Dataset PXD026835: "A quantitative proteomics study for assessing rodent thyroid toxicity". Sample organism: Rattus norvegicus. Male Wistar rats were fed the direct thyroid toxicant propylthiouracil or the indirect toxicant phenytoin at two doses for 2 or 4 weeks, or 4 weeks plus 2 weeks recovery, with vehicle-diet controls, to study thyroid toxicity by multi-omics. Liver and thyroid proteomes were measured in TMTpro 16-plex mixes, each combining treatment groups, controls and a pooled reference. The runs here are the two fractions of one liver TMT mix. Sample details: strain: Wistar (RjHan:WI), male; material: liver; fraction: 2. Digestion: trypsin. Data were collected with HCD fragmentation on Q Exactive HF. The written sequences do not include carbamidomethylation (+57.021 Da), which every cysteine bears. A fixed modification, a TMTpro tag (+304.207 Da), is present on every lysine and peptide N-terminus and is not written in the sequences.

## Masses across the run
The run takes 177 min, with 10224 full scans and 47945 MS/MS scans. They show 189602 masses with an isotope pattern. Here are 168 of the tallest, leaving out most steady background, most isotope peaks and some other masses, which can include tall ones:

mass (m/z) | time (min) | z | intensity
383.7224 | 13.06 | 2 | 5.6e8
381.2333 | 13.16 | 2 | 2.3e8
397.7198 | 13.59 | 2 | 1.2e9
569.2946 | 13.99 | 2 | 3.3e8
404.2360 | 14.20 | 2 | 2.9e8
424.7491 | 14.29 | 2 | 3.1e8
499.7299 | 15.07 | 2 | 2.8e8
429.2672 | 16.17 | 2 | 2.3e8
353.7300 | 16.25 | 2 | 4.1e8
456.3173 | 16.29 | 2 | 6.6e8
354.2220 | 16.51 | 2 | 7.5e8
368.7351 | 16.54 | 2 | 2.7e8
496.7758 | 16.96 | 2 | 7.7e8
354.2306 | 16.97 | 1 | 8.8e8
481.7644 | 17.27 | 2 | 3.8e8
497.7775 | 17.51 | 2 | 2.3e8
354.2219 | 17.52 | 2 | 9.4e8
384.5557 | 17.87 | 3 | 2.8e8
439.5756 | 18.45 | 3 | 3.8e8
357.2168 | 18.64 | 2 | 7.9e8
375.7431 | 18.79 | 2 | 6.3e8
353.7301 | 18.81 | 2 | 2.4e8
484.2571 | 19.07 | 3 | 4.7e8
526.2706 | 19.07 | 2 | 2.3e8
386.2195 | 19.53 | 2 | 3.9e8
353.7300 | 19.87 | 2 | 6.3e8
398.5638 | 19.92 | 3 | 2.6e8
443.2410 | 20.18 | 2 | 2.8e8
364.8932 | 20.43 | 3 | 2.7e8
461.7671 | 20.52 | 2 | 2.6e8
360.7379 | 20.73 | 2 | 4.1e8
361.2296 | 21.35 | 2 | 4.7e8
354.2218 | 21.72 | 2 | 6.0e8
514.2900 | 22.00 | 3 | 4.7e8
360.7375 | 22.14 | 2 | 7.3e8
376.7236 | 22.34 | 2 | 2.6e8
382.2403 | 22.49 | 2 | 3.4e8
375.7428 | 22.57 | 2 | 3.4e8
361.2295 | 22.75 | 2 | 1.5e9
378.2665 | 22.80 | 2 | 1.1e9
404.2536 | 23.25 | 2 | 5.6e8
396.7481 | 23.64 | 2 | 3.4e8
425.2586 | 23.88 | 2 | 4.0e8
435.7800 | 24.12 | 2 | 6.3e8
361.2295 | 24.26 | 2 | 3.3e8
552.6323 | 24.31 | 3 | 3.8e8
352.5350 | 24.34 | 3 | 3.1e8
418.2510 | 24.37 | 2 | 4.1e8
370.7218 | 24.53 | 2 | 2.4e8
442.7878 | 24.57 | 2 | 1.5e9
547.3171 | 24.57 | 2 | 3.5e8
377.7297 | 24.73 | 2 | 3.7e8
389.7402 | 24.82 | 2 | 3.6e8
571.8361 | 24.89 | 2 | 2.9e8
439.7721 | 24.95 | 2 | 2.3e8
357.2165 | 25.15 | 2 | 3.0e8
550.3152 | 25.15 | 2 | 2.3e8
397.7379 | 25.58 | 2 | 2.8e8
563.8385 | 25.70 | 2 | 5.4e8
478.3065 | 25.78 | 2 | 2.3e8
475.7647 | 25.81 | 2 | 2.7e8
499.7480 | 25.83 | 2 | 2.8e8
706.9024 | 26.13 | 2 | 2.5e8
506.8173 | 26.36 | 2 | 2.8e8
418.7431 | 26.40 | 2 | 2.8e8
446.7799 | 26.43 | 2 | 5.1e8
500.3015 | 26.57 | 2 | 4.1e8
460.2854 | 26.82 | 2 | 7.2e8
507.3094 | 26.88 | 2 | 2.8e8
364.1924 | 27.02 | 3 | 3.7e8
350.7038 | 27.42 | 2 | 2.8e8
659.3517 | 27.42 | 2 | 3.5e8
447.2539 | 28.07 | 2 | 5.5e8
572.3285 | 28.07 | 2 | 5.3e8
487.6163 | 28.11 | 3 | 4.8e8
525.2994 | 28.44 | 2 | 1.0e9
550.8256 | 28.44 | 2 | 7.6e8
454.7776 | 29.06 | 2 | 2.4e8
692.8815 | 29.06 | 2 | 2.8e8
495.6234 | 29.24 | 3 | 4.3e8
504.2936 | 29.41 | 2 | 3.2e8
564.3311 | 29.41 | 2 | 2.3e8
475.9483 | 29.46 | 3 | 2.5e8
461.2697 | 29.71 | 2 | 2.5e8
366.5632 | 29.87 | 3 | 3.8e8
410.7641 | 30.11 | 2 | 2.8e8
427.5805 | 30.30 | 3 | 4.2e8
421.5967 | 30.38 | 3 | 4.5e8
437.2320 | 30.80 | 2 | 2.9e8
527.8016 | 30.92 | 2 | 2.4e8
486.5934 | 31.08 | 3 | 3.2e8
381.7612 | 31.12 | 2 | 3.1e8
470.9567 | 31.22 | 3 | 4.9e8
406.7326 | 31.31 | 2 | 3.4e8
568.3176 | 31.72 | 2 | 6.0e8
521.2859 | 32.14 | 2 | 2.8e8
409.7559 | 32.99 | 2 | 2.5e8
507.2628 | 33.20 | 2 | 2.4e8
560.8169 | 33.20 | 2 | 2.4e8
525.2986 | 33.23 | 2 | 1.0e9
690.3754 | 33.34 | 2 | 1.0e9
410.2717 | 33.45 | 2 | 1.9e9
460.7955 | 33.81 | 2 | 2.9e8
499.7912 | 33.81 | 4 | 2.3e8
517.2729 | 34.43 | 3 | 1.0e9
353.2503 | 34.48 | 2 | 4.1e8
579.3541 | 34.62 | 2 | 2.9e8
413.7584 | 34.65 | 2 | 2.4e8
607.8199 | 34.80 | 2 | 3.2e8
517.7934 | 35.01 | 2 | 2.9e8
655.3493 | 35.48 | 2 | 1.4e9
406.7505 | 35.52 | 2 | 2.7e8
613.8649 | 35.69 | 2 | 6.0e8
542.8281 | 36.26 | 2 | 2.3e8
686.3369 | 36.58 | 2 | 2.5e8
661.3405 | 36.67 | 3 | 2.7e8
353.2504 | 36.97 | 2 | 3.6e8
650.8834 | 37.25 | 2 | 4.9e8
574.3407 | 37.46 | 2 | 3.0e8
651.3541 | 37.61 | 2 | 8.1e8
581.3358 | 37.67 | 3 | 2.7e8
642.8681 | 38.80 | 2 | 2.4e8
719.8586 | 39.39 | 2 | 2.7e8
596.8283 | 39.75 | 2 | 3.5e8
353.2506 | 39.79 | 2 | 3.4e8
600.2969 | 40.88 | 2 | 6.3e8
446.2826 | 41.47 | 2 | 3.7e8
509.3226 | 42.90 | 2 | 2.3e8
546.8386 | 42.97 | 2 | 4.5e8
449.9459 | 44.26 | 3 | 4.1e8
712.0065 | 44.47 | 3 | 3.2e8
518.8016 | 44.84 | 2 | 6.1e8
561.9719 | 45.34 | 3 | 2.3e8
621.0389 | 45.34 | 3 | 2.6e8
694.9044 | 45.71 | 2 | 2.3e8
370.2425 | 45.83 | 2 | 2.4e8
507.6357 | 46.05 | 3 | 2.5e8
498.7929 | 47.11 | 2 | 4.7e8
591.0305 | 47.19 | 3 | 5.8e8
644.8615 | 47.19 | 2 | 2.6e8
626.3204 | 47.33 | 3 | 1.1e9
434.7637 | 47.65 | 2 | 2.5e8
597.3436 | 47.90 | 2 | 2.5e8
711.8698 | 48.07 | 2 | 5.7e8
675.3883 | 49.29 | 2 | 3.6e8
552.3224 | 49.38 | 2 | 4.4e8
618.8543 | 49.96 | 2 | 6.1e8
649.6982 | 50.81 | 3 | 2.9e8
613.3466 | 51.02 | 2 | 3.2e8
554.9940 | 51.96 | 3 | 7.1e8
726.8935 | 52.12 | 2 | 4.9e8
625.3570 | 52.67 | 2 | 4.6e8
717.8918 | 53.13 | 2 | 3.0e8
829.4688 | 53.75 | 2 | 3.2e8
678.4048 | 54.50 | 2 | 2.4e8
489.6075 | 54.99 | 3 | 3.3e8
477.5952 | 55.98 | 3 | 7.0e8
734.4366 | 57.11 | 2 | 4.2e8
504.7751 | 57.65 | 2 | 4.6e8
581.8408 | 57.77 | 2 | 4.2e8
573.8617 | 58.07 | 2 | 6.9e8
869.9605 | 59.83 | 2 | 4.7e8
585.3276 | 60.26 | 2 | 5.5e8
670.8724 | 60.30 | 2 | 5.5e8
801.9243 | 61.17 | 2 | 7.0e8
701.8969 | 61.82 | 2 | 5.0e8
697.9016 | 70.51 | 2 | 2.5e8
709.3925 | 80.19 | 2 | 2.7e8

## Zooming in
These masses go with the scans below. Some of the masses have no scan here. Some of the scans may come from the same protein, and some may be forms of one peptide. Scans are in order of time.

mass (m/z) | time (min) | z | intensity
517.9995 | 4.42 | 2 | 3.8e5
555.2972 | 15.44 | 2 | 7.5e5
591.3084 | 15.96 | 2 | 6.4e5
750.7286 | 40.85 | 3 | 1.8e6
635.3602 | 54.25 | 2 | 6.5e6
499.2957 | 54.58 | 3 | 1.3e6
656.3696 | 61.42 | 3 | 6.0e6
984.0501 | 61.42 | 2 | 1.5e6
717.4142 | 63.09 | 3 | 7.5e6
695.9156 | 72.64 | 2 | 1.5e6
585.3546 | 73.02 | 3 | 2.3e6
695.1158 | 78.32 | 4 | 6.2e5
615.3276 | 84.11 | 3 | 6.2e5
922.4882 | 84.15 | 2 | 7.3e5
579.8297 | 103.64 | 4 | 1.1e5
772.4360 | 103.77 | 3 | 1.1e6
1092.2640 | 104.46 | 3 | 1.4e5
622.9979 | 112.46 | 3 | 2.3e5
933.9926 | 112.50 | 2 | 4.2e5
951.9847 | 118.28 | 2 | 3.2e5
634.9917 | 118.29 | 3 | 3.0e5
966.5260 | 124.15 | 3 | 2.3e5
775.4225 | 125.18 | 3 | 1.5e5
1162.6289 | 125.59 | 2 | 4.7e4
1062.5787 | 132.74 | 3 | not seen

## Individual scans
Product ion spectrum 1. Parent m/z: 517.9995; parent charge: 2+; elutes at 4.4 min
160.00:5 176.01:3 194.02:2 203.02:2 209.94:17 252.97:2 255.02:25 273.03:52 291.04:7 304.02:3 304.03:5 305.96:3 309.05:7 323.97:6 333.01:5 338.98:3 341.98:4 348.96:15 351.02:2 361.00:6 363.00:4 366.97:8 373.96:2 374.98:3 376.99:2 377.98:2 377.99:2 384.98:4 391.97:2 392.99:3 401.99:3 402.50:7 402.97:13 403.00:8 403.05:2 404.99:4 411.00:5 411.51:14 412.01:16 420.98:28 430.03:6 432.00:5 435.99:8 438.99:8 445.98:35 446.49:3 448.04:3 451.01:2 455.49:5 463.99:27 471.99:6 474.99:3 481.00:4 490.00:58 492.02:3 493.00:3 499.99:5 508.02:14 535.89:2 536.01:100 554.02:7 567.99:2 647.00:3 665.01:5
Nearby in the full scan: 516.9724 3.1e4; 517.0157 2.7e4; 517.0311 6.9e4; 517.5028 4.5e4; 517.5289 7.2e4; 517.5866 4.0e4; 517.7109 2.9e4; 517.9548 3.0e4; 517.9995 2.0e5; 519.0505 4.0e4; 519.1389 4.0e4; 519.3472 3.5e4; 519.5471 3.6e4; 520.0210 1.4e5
Rank 1: unknown

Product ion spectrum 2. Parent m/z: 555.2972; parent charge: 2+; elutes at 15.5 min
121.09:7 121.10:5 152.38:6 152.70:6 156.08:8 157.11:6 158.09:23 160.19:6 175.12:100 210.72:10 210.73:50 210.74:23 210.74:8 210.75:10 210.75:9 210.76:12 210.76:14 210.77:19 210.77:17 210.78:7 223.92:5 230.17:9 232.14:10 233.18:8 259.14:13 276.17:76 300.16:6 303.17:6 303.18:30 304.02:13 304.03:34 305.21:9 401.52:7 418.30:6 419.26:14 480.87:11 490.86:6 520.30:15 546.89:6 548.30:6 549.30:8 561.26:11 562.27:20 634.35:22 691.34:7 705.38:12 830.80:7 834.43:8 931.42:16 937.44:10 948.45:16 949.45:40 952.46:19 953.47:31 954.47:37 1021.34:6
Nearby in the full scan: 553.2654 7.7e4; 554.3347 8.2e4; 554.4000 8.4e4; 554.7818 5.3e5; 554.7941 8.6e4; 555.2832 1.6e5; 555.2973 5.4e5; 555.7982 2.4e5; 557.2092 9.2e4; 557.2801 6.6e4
Rank 1: NTNAETR
P(correct): 0.99
Peak assignments: 175.12: y1, 276.17: y2, 691.34: y6, 419.26: b1, 520.30: b2, 634.35: b3, 705.38: b4, 834.43: b5, 157.11: y1-H2O, 158.09: y1-NH3, 259.14: y2-NH3, 305.21: intact tag

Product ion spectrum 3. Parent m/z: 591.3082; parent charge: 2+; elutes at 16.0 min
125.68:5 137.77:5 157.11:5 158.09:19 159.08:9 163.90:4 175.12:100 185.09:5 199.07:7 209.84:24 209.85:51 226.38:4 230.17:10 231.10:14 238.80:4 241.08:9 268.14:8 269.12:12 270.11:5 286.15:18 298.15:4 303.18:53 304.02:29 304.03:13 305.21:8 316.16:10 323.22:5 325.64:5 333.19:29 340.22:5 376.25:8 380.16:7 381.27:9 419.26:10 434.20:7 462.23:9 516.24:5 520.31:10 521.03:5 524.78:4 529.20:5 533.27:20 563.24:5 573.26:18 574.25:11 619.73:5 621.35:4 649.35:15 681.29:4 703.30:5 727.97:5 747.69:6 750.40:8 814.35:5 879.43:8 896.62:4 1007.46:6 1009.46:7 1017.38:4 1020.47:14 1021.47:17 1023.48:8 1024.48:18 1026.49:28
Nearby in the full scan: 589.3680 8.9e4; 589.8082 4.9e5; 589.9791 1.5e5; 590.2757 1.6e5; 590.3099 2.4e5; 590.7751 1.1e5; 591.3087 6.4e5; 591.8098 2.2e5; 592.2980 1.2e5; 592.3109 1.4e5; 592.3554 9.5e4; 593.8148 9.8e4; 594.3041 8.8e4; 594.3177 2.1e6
Rank 1: NTETEQR
P(correct): 0.99
Peak assignments: 175.12: y1, 303.18: y2, 533.27: y4, 419.26: b1, 520.31: b2, 649.35: b3, 750.40: b4, 879.43: b5, 157.11: y1-H2O, 158.09: y1-NH3, 286.15: y2-NH3, 516.24: y4-NH3, 621.35: a3, 305.21: intact tag

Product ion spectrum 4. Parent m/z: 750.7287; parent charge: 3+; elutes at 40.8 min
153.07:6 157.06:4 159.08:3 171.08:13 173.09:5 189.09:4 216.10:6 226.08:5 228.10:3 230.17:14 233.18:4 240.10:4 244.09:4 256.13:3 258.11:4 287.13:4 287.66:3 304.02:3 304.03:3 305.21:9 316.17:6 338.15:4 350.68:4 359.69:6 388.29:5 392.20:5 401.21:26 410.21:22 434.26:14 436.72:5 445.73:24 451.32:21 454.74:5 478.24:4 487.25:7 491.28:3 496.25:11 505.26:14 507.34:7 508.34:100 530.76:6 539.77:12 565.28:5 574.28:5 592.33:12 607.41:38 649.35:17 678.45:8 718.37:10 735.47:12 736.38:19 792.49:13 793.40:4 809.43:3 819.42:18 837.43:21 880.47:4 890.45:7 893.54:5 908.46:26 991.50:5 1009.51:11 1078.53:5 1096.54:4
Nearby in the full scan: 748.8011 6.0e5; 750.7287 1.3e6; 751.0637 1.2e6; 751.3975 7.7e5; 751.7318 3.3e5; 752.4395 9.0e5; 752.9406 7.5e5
Rank 1: EGTGSTATSSSSTGGAVGK
P(correct): 0.99
Peak assignments: 451.32: y1, 508.34: y2, 607.41: y3, 678.45: y4, 735.47: y5, 792.49: y6, 893.54: y7, 434.26: b1, 491.28: b2, 592.33: b3, 649.35: b4, 736.38: b5, 837.43: b6, 908.46: b7, 1009.51: b8, 1096.54: b9, 718.37: b5-H2O, 819.42: b6-H2O, 890.45: b7-H2O, 991.50: b8-H2O, 1078.53: b9-H2O, 809.43: a6, 880.47: a7, 159.08: internal GT, 171.08: internal ST-H2O, 173.09: internal TA, 189.09: internal ST, 216.10: internal GTG, 287.13: internal TGGA, 305.21: intact tag

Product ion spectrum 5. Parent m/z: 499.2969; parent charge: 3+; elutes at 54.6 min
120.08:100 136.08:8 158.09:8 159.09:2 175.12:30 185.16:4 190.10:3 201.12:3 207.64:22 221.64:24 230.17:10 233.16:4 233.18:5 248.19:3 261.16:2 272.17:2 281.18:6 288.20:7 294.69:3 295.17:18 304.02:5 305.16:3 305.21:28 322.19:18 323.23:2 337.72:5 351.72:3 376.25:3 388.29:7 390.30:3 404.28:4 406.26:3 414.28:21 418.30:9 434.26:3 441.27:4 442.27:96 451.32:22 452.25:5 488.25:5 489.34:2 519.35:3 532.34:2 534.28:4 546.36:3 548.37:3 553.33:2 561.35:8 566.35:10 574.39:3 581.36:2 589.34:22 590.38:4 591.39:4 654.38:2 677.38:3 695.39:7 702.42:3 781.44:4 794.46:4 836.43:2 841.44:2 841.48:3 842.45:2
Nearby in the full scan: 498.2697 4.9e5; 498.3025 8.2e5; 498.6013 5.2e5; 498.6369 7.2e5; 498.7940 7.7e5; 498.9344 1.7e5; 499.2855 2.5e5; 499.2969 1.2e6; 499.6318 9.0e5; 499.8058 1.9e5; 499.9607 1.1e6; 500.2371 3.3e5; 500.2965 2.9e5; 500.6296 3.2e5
Rank 1: HFLVEDK
P(correct): 0.99
Peak assignments: 451.32: y1, 566.35: y2, 695.39: y3, 794.46: y4, 442.27: b1, 221.64: b1++, 589.34: b2, 295.17: b2++, 702.42: b3, 351.72: b3++, 677.38: y3-H2O, 414.28: a1, 561.35: a2, 233.16: internal FL-CO, 261.16: internal FL, 120.08: Imm-F, 305.21: intact tag

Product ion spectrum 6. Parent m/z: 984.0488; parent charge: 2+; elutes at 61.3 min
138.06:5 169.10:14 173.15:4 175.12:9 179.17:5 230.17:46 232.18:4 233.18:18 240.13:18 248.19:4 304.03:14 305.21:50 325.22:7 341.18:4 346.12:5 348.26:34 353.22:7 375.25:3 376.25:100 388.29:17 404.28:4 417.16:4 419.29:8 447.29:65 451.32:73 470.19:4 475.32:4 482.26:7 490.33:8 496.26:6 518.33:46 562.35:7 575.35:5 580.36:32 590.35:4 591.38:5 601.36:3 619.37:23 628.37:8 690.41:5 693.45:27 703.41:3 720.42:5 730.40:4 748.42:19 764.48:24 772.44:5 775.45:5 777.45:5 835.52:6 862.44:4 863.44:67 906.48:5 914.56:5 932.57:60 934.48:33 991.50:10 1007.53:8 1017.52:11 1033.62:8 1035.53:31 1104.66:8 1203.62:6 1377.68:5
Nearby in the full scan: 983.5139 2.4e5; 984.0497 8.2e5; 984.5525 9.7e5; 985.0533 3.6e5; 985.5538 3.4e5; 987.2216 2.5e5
Rank 1: AAATEDATPAALEK
P(correct): 0.99
Peak assignments: 451.32: y1, 580.36: y2, 693.45: y3, 764.48: y4, 835.52: y5, 932.57: y6, 1033.62: y7, 1104.66: y8, 376.25: b1, 447.29: b2, 518.33: b3, 619.37: b4, 748.42: b5, 863.44: b6, 934.48: b7, 1035.53: b8, 1203.62: b10, 562.35: y2-H2O, 914.56: y6-H2O, 601.36: b4-H2O, 730.40: b5-H2O, 1017.52: b8-H2O, 348.26: a1, 419.29: a2, 490.33: a3, 591.38: a4, 720.42: a5, 906.48: a7, 1007.53: a8, 169.10: internal PA, 240.13: internal PAA, 341.18: internal ATPA, 346.12: internal TED, 353.22: internal PAAL, 417.16: internal ATED, 482.26: internal PAALE, 305.21: intact tag

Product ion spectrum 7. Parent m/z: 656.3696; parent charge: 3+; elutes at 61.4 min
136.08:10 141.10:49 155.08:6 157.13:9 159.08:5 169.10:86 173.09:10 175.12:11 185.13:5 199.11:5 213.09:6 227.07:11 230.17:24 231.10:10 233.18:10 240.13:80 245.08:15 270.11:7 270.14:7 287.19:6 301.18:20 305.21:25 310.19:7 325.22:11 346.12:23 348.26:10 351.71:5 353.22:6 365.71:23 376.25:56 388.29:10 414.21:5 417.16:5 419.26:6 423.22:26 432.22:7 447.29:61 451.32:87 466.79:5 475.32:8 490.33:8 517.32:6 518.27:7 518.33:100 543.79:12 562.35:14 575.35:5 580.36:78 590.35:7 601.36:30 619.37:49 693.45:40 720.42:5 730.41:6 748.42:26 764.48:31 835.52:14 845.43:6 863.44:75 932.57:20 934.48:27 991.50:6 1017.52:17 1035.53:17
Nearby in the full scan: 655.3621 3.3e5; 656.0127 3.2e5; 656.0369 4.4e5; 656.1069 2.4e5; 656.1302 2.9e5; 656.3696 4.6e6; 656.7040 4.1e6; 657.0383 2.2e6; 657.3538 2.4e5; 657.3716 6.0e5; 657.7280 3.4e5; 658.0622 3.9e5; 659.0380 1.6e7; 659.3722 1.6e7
Same neutral mass as scan 6, at another charge and at about the same time. The peaks in common include scan 6's b7, b8, y1, y2, y3, y4, y5 and y6.
Rank 1: AAATEDATPAALEK
P(correct): 0.99
Peak assignments: 451.32: y1, 580.36: y2, 693.45: y3, 764.48: y4, 835.52: y5, 932.57: y6, 466.79: y6++, 376.25: b1, 447.29: b2, 518.33: b3, 619.37: b4, 748.42: b5, 863.44: b6, 934.48: b7, 1035.53: b8, 562.35: y2-H2O, 601.36: b4-H2O, 730.41: b5-H2O, 845.43: b6-H2O, 1017.52: b8-H2O, 348.26: a1, 490.33: a3, 720.42: a5, 141.10: internal PA-CO, 155.08: internal AT-H2O, 157.13: internal AL-CO, 169.10: internal PA, 173.09: internal AT, 185.13: internal AL, 199.11: internal TP, 213.09: internal TE-H2O, 227.07: internal ED-H2O, 231.10: internal TE, 240.13: internal PAA, 245.08: internal ED, 270.14: internal ATP, 346.12: internal TED, 353.22: internal PAAL, 417.16: internal ATED, 305.21: intact tag

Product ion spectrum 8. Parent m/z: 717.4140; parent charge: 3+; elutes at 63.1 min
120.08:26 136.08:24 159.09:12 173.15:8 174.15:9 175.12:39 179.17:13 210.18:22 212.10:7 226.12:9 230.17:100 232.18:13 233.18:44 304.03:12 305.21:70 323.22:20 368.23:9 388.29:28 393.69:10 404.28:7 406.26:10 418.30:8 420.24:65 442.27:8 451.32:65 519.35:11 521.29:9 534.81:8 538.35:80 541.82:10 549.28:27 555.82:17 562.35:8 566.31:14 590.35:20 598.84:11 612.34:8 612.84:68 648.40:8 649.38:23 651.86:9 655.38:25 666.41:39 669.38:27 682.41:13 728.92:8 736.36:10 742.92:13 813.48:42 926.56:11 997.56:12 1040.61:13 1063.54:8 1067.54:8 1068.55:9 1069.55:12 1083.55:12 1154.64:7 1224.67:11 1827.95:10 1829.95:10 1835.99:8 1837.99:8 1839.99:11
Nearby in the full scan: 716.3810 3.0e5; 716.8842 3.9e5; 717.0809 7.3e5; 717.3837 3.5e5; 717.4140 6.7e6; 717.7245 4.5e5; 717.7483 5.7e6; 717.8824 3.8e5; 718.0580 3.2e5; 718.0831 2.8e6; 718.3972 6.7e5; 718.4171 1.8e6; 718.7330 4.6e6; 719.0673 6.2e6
Rank 1: DEKENLFQSK
P(correct): 0.99
Peak assignments: 451.32: y1, 538.35: y2, 666.41: y3, 813.48: y4, 926.56: y5, 1040.61: y6, 420.24: b1, 549.28: b2, 555.82: b4++, 1224.67: b5, 612.84: b5++, 669.38: b6++, 742.92: b7++, 648.40: y3-H2O, 649.38: y3-NH3, 521.29: a2, 562.35: internal EK, 120.08: Imm-F, 305.21: intact tag

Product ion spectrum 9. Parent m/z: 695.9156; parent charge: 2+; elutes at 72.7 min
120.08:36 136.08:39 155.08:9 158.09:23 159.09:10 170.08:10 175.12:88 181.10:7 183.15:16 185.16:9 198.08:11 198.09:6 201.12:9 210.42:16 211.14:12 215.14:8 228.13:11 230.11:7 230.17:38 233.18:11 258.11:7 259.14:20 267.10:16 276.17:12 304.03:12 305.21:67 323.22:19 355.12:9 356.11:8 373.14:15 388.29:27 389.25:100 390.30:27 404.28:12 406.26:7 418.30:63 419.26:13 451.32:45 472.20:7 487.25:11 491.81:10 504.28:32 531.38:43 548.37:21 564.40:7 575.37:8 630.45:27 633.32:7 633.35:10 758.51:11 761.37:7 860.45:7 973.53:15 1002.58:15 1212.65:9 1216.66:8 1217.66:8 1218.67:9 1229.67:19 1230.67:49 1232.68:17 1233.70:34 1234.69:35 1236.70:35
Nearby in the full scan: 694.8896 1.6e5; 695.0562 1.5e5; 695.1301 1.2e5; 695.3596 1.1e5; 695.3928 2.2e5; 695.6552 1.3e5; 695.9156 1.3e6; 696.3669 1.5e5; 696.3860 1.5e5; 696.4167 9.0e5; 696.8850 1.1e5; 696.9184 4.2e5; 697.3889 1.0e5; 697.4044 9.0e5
Rank 1: LLVQEDLTR
P(correct): 0.99
Peak assignments: 175.12: y1, 276.17: y2, 389.25: y3, 504.28: y4, 633.32: y5, 761.37: y6, 860.45: y7, 973.53: y8, 418.30: b1, 531.38: b2, 630.45: b3, 758.51: b4, 1002.58: b6, 158.09: y1-NH3, 259.14: y2-NH3, 487.25: y4-NH3, 390.30: a1, 355.12: internal QED-H2O, 373.14: internal QED, 472.20: internal VQED, 305.21: intact tag

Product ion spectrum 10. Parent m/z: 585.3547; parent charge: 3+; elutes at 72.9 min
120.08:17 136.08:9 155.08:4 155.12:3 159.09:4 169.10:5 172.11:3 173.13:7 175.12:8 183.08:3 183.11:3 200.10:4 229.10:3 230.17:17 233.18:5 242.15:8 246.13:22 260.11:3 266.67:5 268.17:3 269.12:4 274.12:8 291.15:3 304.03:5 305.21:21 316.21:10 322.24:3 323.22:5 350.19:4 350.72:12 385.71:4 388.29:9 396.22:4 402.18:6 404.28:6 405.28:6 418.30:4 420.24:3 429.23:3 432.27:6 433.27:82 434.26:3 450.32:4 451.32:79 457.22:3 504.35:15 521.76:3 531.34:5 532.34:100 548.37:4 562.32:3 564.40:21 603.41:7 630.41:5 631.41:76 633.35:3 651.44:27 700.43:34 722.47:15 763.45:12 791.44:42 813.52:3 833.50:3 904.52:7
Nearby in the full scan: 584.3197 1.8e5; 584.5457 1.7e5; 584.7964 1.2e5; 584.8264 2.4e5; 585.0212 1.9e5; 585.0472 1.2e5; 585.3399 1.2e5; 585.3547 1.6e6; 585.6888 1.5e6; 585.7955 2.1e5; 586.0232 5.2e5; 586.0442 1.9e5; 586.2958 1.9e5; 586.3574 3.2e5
Rank 1: QVVTNACLIK
P(correct): 0.95
Peak assignments: 451.32: y1, 564.40: y2, 433.27: b1, 532.34: b2, 631.41: b3, 405.28: a1, 504.35: a2, 603.41: a3, 246.13: internal CL-CO, 274.12: internal CL, 305.21: intact tag

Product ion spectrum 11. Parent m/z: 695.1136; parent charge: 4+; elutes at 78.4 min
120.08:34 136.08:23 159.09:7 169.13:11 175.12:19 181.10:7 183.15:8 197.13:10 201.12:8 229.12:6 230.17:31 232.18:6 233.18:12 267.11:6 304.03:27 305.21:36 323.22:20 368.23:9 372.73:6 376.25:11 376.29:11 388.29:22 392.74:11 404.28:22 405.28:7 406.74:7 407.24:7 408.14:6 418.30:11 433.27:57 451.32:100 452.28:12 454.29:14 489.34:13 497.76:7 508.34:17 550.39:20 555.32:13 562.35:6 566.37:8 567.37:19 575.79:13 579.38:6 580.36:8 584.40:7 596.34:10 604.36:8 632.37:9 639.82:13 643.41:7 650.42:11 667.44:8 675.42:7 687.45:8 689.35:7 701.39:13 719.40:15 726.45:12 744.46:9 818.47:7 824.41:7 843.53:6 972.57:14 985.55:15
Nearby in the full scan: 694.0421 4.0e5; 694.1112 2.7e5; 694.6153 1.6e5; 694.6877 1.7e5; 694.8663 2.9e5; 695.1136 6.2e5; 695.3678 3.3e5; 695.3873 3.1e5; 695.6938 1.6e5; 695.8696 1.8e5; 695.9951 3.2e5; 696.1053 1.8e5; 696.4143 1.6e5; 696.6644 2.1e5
Rank 1: QPLTVEHMYEDISQDHVK
P(correct): 0.99
Peak assignments: 451.32: y1, 550.39: y2, 687.45: y3, 433.27: b1, 643.41: b3, 744.46: b4, 843.53: b5, 972.57: b6, 555.32: b7++, 824.41: b11++, 726.45: b4-H2O, 405.28: a1, 408.14: internal YED, 136.08: Imm-Y, 305.21: intact tag

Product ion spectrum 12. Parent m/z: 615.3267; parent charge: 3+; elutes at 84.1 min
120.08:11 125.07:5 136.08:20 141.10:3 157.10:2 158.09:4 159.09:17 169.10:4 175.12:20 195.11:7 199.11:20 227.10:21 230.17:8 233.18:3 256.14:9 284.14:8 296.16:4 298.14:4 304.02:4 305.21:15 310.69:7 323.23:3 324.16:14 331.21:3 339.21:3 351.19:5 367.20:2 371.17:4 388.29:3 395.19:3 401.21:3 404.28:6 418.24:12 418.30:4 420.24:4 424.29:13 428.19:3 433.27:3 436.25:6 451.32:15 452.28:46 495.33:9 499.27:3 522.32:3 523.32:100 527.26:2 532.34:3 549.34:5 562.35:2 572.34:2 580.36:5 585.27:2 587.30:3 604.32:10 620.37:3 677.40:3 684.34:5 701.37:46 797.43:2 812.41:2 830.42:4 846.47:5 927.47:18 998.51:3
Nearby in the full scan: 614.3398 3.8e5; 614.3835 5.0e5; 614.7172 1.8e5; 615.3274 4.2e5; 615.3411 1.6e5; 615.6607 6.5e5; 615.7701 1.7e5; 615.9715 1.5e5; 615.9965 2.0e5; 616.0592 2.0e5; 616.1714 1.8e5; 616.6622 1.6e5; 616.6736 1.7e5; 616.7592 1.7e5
Rank 1: FAPPEAPEPWSGVR
P(correct): 0.99
Peak assignments: 175.12: y1, 331.21: y3, 418.24: y4, 604.32: y5, 701.37: y6, 351.19: y6++, 830.42: y7, 927.47: y8, 998.51: y9, 452.28: b1, 523.32: b2, 620.37: b3, 846.47: b5, 158.09: y1-NH3, 401.21: y4-NH3, 587.30: y5-NH3, 684.34: y6-NH3, 812.41: y7-H2O, 424.29: a1, 495.33: a2, 141.10: internal AP-CO, 157.10: internal GV, 169.10: internal AP, 195.11: internal PP, 199.11: internal PE-CO, 227.10: internal PE, 256.14: internal PW-CO, 284.14: internal PW, 298.14: internal PEA, 324.16: internal PPE, 371.17: internal PWS, 395.19: internal APPE, 428.19: internal PWSG, 527.26: internal PWSGV, 120.08: Imm-F, 159.09: Imm-W, 305.21: intact tag

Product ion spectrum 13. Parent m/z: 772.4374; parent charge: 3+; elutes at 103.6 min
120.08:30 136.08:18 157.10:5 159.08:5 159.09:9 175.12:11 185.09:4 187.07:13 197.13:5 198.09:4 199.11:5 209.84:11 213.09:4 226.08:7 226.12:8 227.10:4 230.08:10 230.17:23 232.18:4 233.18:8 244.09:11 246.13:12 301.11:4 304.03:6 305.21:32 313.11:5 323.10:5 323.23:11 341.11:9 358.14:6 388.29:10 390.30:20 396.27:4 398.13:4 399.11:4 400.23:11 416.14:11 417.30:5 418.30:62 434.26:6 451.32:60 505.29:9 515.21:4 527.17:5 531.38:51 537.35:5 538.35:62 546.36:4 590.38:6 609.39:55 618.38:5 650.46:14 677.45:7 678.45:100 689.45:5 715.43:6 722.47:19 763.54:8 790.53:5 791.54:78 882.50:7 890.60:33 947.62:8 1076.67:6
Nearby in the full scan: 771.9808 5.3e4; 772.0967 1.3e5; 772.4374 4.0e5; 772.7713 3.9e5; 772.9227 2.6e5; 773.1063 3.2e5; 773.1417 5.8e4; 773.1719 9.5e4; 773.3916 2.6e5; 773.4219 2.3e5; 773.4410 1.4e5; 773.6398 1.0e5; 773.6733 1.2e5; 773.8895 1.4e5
Rank 1: ILFIVGENDQCLASK
P(correct): 0.99
Peak assignments: 451.32: y1, 538.35: y2, 609.39: y3, 722.47: y4, 882.50: y5, 418.30: b1, 531.38: b2, 678.45: b3, 791.54: b4, 890.60: b5, 947.62: b6, 1076.67: b7, 390.30: a1, 650.46: a3, 763.54: a4, 157.10: internal VG, 159.08: internal AS, 187.07: internal GE, 226.08: internal EN-H2O, 230.08: internal ND, 244.09: internal EN, 301.11: internal GEN, 358.14: internal NDQ, 416.14: internal GEND, 120.08: Imm-F, 305.21: intact tag

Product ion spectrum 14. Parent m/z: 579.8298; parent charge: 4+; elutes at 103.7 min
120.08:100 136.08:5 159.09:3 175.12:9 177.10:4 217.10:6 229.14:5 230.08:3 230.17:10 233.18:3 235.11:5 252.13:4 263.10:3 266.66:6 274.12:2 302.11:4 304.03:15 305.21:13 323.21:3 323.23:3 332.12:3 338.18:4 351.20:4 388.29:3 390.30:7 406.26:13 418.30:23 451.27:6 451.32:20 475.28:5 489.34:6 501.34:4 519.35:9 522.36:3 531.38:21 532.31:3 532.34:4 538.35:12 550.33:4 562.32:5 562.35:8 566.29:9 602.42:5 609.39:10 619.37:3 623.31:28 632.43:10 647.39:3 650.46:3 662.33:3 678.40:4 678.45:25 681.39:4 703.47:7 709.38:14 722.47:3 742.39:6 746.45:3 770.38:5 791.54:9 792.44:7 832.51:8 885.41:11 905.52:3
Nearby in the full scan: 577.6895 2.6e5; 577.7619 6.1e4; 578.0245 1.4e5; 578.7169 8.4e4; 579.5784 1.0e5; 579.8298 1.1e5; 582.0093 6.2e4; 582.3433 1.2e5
Rank 1: ILFIVGENDQCLASK selected as M+1
P(correct): 0.99
Peak assignments: 451.32: y1, 538.35: y2, 609.39: y3, 722.47: y4, 418.30: b1, 531.38: b2, 678.45: b3, 791.54: b4, 390.30: a1, 650.46: a3, 230.08: internal ND, 274.12: internal CL, 120.08: Imm-F, 305.21: intact tag

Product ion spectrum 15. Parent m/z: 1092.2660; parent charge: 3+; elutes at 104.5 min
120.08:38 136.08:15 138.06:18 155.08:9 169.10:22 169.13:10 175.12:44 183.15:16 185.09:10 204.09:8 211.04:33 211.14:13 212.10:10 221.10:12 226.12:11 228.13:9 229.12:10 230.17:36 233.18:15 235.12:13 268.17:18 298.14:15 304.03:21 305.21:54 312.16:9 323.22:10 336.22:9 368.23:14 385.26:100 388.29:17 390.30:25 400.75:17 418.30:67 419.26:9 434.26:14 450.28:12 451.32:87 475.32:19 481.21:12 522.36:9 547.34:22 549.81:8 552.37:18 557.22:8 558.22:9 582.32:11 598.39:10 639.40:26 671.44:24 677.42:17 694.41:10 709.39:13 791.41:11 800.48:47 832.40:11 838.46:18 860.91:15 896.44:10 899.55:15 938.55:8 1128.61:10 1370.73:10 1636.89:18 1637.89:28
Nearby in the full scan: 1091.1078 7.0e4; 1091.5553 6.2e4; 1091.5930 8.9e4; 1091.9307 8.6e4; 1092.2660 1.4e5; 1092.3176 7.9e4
Rank 1: IGPVEVESALAEHPAVLESAVVSSPDPIR selected as M+2
P(correct): 0.90
Peak assignments: 175.12: y1, 385.26: y3, 418.30: b1, 475.32: b2, 671.44: b4, 800.48: b5, 899.55: b6, 1636.89: b13, 368.23: y3-NH3, 390.30: a1, 268.17: internal PAV, 305.21: intact tag, 1637.89: b13 13C

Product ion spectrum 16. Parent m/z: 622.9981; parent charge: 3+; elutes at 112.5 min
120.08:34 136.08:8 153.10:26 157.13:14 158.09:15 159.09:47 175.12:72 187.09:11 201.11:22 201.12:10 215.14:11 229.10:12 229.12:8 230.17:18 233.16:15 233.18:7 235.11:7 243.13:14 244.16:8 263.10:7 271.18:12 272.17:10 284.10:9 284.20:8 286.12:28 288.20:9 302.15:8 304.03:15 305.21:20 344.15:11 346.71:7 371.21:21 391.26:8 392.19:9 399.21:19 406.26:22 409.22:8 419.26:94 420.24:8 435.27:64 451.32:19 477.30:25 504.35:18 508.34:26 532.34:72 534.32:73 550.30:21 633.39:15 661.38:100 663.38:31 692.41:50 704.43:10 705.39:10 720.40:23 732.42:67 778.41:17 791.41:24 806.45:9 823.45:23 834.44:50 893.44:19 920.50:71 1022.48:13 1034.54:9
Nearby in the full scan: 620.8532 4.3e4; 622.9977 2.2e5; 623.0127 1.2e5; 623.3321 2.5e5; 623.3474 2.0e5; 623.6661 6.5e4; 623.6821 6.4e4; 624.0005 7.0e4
Rank 1: NLEALEDDLDFLR
P(correct): 0.99
Peak assignments: 175.12: y1, 288.20: y2, 435.27: y3, 550.30: y4, 663.38: y5, 778.41: y6, 893.44: y7, 1022.48: y8, 419.26: b1, 532.34: b2, 661.38: b3, 732.42: b4, 158.09: y1-NH3, 271.18: y2-NH3, 391.26: a1, 504.35: a2, 633.39: a3, 704.43: a4, 201.12: internal DL-CO, 215.14: internal LE-CO, 229.12: internal DL, 235.11: internal DF-CO, 243.13: internal LE, 263.10: internal DF, 344.15: internal DDL, 120.08: Imm-F, 305.21: intact tag

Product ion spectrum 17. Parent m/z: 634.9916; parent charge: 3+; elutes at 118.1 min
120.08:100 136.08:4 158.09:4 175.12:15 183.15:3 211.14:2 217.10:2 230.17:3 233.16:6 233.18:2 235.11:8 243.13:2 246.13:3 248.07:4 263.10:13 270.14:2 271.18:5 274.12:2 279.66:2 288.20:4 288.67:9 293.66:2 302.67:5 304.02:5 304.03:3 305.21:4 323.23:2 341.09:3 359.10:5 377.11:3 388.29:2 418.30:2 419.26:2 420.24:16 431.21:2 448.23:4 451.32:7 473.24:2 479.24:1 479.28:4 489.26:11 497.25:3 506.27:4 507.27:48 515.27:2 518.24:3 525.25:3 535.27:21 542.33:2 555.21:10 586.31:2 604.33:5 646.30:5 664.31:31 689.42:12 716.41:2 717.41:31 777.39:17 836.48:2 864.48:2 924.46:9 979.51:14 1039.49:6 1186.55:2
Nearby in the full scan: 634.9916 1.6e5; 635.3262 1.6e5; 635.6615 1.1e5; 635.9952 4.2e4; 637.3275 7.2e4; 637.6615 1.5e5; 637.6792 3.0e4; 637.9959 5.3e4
Rank 1: DSPLFDFIESCLR
P(correct): 0.99
Peak assignments: 175.12: y1, 288.20: y2, 448.23: y3, 535.27: y4, 664.31: y5, 777.39: y6, 924.46: y7, 1039.49: y8, 1186.55: y9, 420.24: b1, 507.27: b2, 604.33: b3, 717.41: b4, 864.48: b5, 979.51: b6, 158.09: y1-NH3, 271.18: y2-NH3, 431.21: y3-NH3, 518.24: y4-NH3, 646.30: y5-H2O, 489.26: b2-H2O, 586.31: b3-H2O, 479.28: a2, 689.42: a4, 836.48: a5, 183.15: internal PL-CO, 211.14: internal PL, 235.11: internal FD-CO, 243.13: internal IE, 246.13: internal CL-CO, 248.07: internal SC, 263.10: internal FD, 274.12: internal CL, 359.10: internal ESC-H2O, 377.11: internal ESC, 473.24: internal PLFD, 120.08: Imm-F, 305.21: intact tag

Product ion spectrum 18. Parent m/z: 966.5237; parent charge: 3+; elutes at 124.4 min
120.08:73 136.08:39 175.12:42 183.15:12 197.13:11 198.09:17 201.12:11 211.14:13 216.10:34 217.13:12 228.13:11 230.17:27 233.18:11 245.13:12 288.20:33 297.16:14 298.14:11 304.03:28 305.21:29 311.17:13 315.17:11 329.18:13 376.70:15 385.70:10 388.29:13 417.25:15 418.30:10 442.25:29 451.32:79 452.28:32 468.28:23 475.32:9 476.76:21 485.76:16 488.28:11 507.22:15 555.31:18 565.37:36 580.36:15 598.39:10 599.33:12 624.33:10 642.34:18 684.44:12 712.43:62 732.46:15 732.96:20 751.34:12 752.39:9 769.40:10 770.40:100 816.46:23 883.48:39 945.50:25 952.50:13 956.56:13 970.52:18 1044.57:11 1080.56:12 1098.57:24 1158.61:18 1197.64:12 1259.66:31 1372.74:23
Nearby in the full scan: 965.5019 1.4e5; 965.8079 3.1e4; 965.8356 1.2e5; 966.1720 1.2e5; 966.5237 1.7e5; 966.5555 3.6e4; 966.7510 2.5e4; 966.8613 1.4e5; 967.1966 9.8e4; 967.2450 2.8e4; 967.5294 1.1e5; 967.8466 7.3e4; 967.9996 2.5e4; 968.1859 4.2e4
Rank 1: YSSQLSQVQSLITNVESQLAEIR
P(correct): 0.99
Peak assignments: 175.12: y1, 288.20: y2, 417.25: y3, 488.28: y4, 816.46: y7, 945.50: y8, 1044.57: y9, 1158.61: y10, 1259.66: y11, 1372.74: y12, 468.28: b1, 555.31: b2, 642.34: b3, 770.40: b4, 883.48: b5, 970.52: b6, 1098.57: b7, 1197.64: b8, 624.33: b3-H2O, 752.39: b4-H2O, 952.50: b6-H2O, 1080.56: b7-H2O, 198.09: internal SQ-H2O, 201.12: internal LS, 216.10: internal SQ, 228.13: internal QV, 297.16: internal SQV-H2O, 311.17: internal SQL-H2O, 315.17: internal SQV, 329.18: internal SQL, 136.08: Imm-Y, 305.21: intact tag

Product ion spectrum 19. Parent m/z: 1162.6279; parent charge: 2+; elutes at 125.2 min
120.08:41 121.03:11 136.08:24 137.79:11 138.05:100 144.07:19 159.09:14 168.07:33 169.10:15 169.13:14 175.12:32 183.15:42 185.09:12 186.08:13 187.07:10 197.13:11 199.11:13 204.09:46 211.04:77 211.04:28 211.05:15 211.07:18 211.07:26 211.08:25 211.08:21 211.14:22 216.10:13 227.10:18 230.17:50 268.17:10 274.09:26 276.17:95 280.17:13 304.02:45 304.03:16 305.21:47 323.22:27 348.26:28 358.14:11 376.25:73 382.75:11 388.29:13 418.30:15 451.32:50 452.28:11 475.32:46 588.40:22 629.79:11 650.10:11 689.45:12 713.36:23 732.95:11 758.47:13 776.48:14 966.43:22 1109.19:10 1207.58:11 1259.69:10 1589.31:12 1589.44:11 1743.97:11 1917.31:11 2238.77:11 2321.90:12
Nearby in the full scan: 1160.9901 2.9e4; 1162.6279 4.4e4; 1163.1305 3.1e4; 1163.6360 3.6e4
Rank 1: AVITSLLDQIPEMFADTR
P(correct): 0.99
Peak assignments: 175.12: y1, 276.17: y2, 966.43: y8, 1207.58: y10, 376.25: b1, 475.32: b2, 588.40: b3, 689.45: b4, 776.48: b5, 758.47: b5-H2O, 348.26: a1, 358.14: internal PEM, 120.08: Imm-F, 305.21: intact tag

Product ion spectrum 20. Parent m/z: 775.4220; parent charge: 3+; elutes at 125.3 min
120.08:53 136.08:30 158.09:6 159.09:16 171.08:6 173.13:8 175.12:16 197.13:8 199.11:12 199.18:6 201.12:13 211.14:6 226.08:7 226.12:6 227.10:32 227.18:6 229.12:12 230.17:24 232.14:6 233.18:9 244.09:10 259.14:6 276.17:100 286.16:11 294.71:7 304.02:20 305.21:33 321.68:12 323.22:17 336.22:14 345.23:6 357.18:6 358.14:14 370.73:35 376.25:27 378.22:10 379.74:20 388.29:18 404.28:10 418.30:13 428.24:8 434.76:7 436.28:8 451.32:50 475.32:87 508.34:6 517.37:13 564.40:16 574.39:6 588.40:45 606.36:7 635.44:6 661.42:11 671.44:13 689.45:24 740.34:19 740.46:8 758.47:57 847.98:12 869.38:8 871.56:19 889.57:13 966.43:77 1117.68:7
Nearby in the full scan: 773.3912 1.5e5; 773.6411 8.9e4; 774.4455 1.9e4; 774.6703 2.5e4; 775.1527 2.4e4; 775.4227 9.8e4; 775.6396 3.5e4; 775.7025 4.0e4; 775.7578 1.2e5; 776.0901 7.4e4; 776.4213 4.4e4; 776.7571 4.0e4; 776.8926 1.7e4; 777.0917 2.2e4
The same neutral mass as scan 19, at another charge and at about the same time. Recurring here: scan 19's b1, b2, b3, b4, y1, y2 and y8.
Rank 1: AVITSLLDQIPEMFADTR
P(correct): 0.99
Peak assignments: 175.12: y1, 276.17: y2, 740.34: y6, 869.38: y7, 966.43: y8, 376.25: b1, 475.32: b2, 588.40: b3, 689.45: b4, 889.57: b6, 1117.68: b8, 158.09: y1-NH3, 259.14: y2-NH3, 671.44: b4-H2O, 758.47: b5-H2O, 871.56: b6-H2O, 173.13: internal SL-CO, 199.11: internal PE-CO, 199.18: internal LL-CO, 201.12: internal SL, 211.14: internal IP, 227.10: internal PE, 227.18: internal LL, 229.12: internal LD, 244.09: internal DQ, 357.18: internal LDQ, 358.14: internal PEM, 120.08: Imm-F, 305.21: intact tag

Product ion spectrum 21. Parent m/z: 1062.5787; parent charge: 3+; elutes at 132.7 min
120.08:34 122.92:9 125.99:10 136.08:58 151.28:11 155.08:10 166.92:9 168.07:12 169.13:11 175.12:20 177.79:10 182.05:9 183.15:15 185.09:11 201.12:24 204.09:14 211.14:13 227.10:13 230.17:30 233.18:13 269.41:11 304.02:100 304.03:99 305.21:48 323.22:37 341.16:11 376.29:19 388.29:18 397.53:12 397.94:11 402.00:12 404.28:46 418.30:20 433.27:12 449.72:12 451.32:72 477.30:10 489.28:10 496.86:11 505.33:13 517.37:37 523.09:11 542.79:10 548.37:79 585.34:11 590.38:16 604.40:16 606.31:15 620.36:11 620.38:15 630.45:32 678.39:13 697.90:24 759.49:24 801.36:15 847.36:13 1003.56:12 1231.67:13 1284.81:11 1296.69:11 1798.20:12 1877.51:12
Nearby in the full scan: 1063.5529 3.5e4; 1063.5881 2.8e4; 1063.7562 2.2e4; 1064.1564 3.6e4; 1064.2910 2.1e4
Rank 1: VLLEEDLDYFEEAANFLLAHPK selected as M+1
P(correct): 0.85
Lower-ranked matches: something unlisted 0.15
Peak assignments: 451.32: y1, 548.37: y2, 404.28: b1, 517.37: b2, 630.45: b3, 759.49: b4, 1003.56: b6, 1231.67: b8, 376.29: a1, 120.08: Imm-F, 136.08: Imm-Y, 305.21: intact tag

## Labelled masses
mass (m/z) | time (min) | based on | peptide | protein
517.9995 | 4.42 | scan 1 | not assigned | -
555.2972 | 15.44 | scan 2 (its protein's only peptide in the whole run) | NTNAETR | Ppil2 (rests on one peptide)
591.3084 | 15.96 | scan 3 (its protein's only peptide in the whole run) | NTETEQR | Myo6 (rests on one peptide)
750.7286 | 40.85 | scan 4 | EGTGSTATSSSSTGGAVGK | Eif3h
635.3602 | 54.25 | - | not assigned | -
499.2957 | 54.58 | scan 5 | HFLVEDK | Sec24c
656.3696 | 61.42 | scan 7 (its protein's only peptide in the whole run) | AAATEDATPAALEK | Slc10a1 (rests on one peptide)
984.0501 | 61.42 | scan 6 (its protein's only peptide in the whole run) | AAATEDATPAALEK | Slc10a1 (rests on one peptide)
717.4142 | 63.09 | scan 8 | DEKENLFQSK | Acnat2
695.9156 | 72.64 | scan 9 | LLVQEDLTR | Acsm5
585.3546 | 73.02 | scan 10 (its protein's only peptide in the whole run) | QVVTNACLIK | Prmt8 (rests on one peptide)
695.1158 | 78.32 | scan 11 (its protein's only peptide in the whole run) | QPLTVEHMYEDISQDHVK | Atg3 (rests on one peptide)
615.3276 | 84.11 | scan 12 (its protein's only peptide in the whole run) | FAPPEAPEPWSGVR | Ces2c (rests on one peptide)
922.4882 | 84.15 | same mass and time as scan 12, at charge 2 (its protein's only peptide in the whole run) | FAPPEAPEPWSGVR | Ces2c (rests on one peptide)
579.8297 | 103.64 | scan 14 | ILFIVGENDQCLASK selected as M+1 | Acnat2
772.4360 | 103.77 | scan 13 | ILFIVGENDQCLASK | Acnat2
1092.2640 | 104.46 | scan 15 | IGPVEVESALAEHPAVLESAVVSSPDPIR selected as M+2 | Acsm5
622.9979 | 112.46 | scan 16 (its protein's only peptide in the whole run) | NLEALEDDLDFLR | Vbp1 (rests on one peptide)
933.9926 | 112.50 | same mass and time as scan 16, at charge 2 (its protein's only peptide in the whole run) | NLEALEDDLDFLR | Vbp1 (rests on one peptide)
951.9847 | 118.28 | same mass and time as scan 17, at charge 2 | DSPLFDFIESCLR | Copg1
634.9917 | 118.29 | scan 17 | DSPLFDFIESCLR | Copg1
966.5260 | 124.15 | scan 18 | YSSQLSQVQSLITNVESQLAEIR | -
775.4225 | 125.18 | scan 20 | AVITSLLDQIPEMFADTR | Sec24c
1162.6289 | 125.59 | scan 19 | AVITSLLDQIPEMFADTR | Sec24c
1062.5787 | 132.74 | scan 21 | VLLEEDLDYFEEAANFLLAHPK selected as M+1 | Acnat2

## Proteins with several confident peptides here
- Scans 5, 19 and 20: 2 peptides of SEC24 homolog C, COPII coat complex component (Sec24c, A0A0G2K626). These scans cover residues 620-637 and 1088-1094 of its 1118 residues.
- Scans 8, 13, 14 and 21: 3 peptides of Acyl-coenzyme A amino acid N-acyltransferase 2 (Acnat2, Q5FVR5). These scans cover residues 38-47, 201-222 and 319-333 of its 418 residues.
- Scans 9 and 15: 2 peptides of Acyl-coenzyme A synthetase ACSM5, mitochondrial (Acsm5, Q6AYT9). These scans cover residues 325-333 and 481-509 of its 578 residues.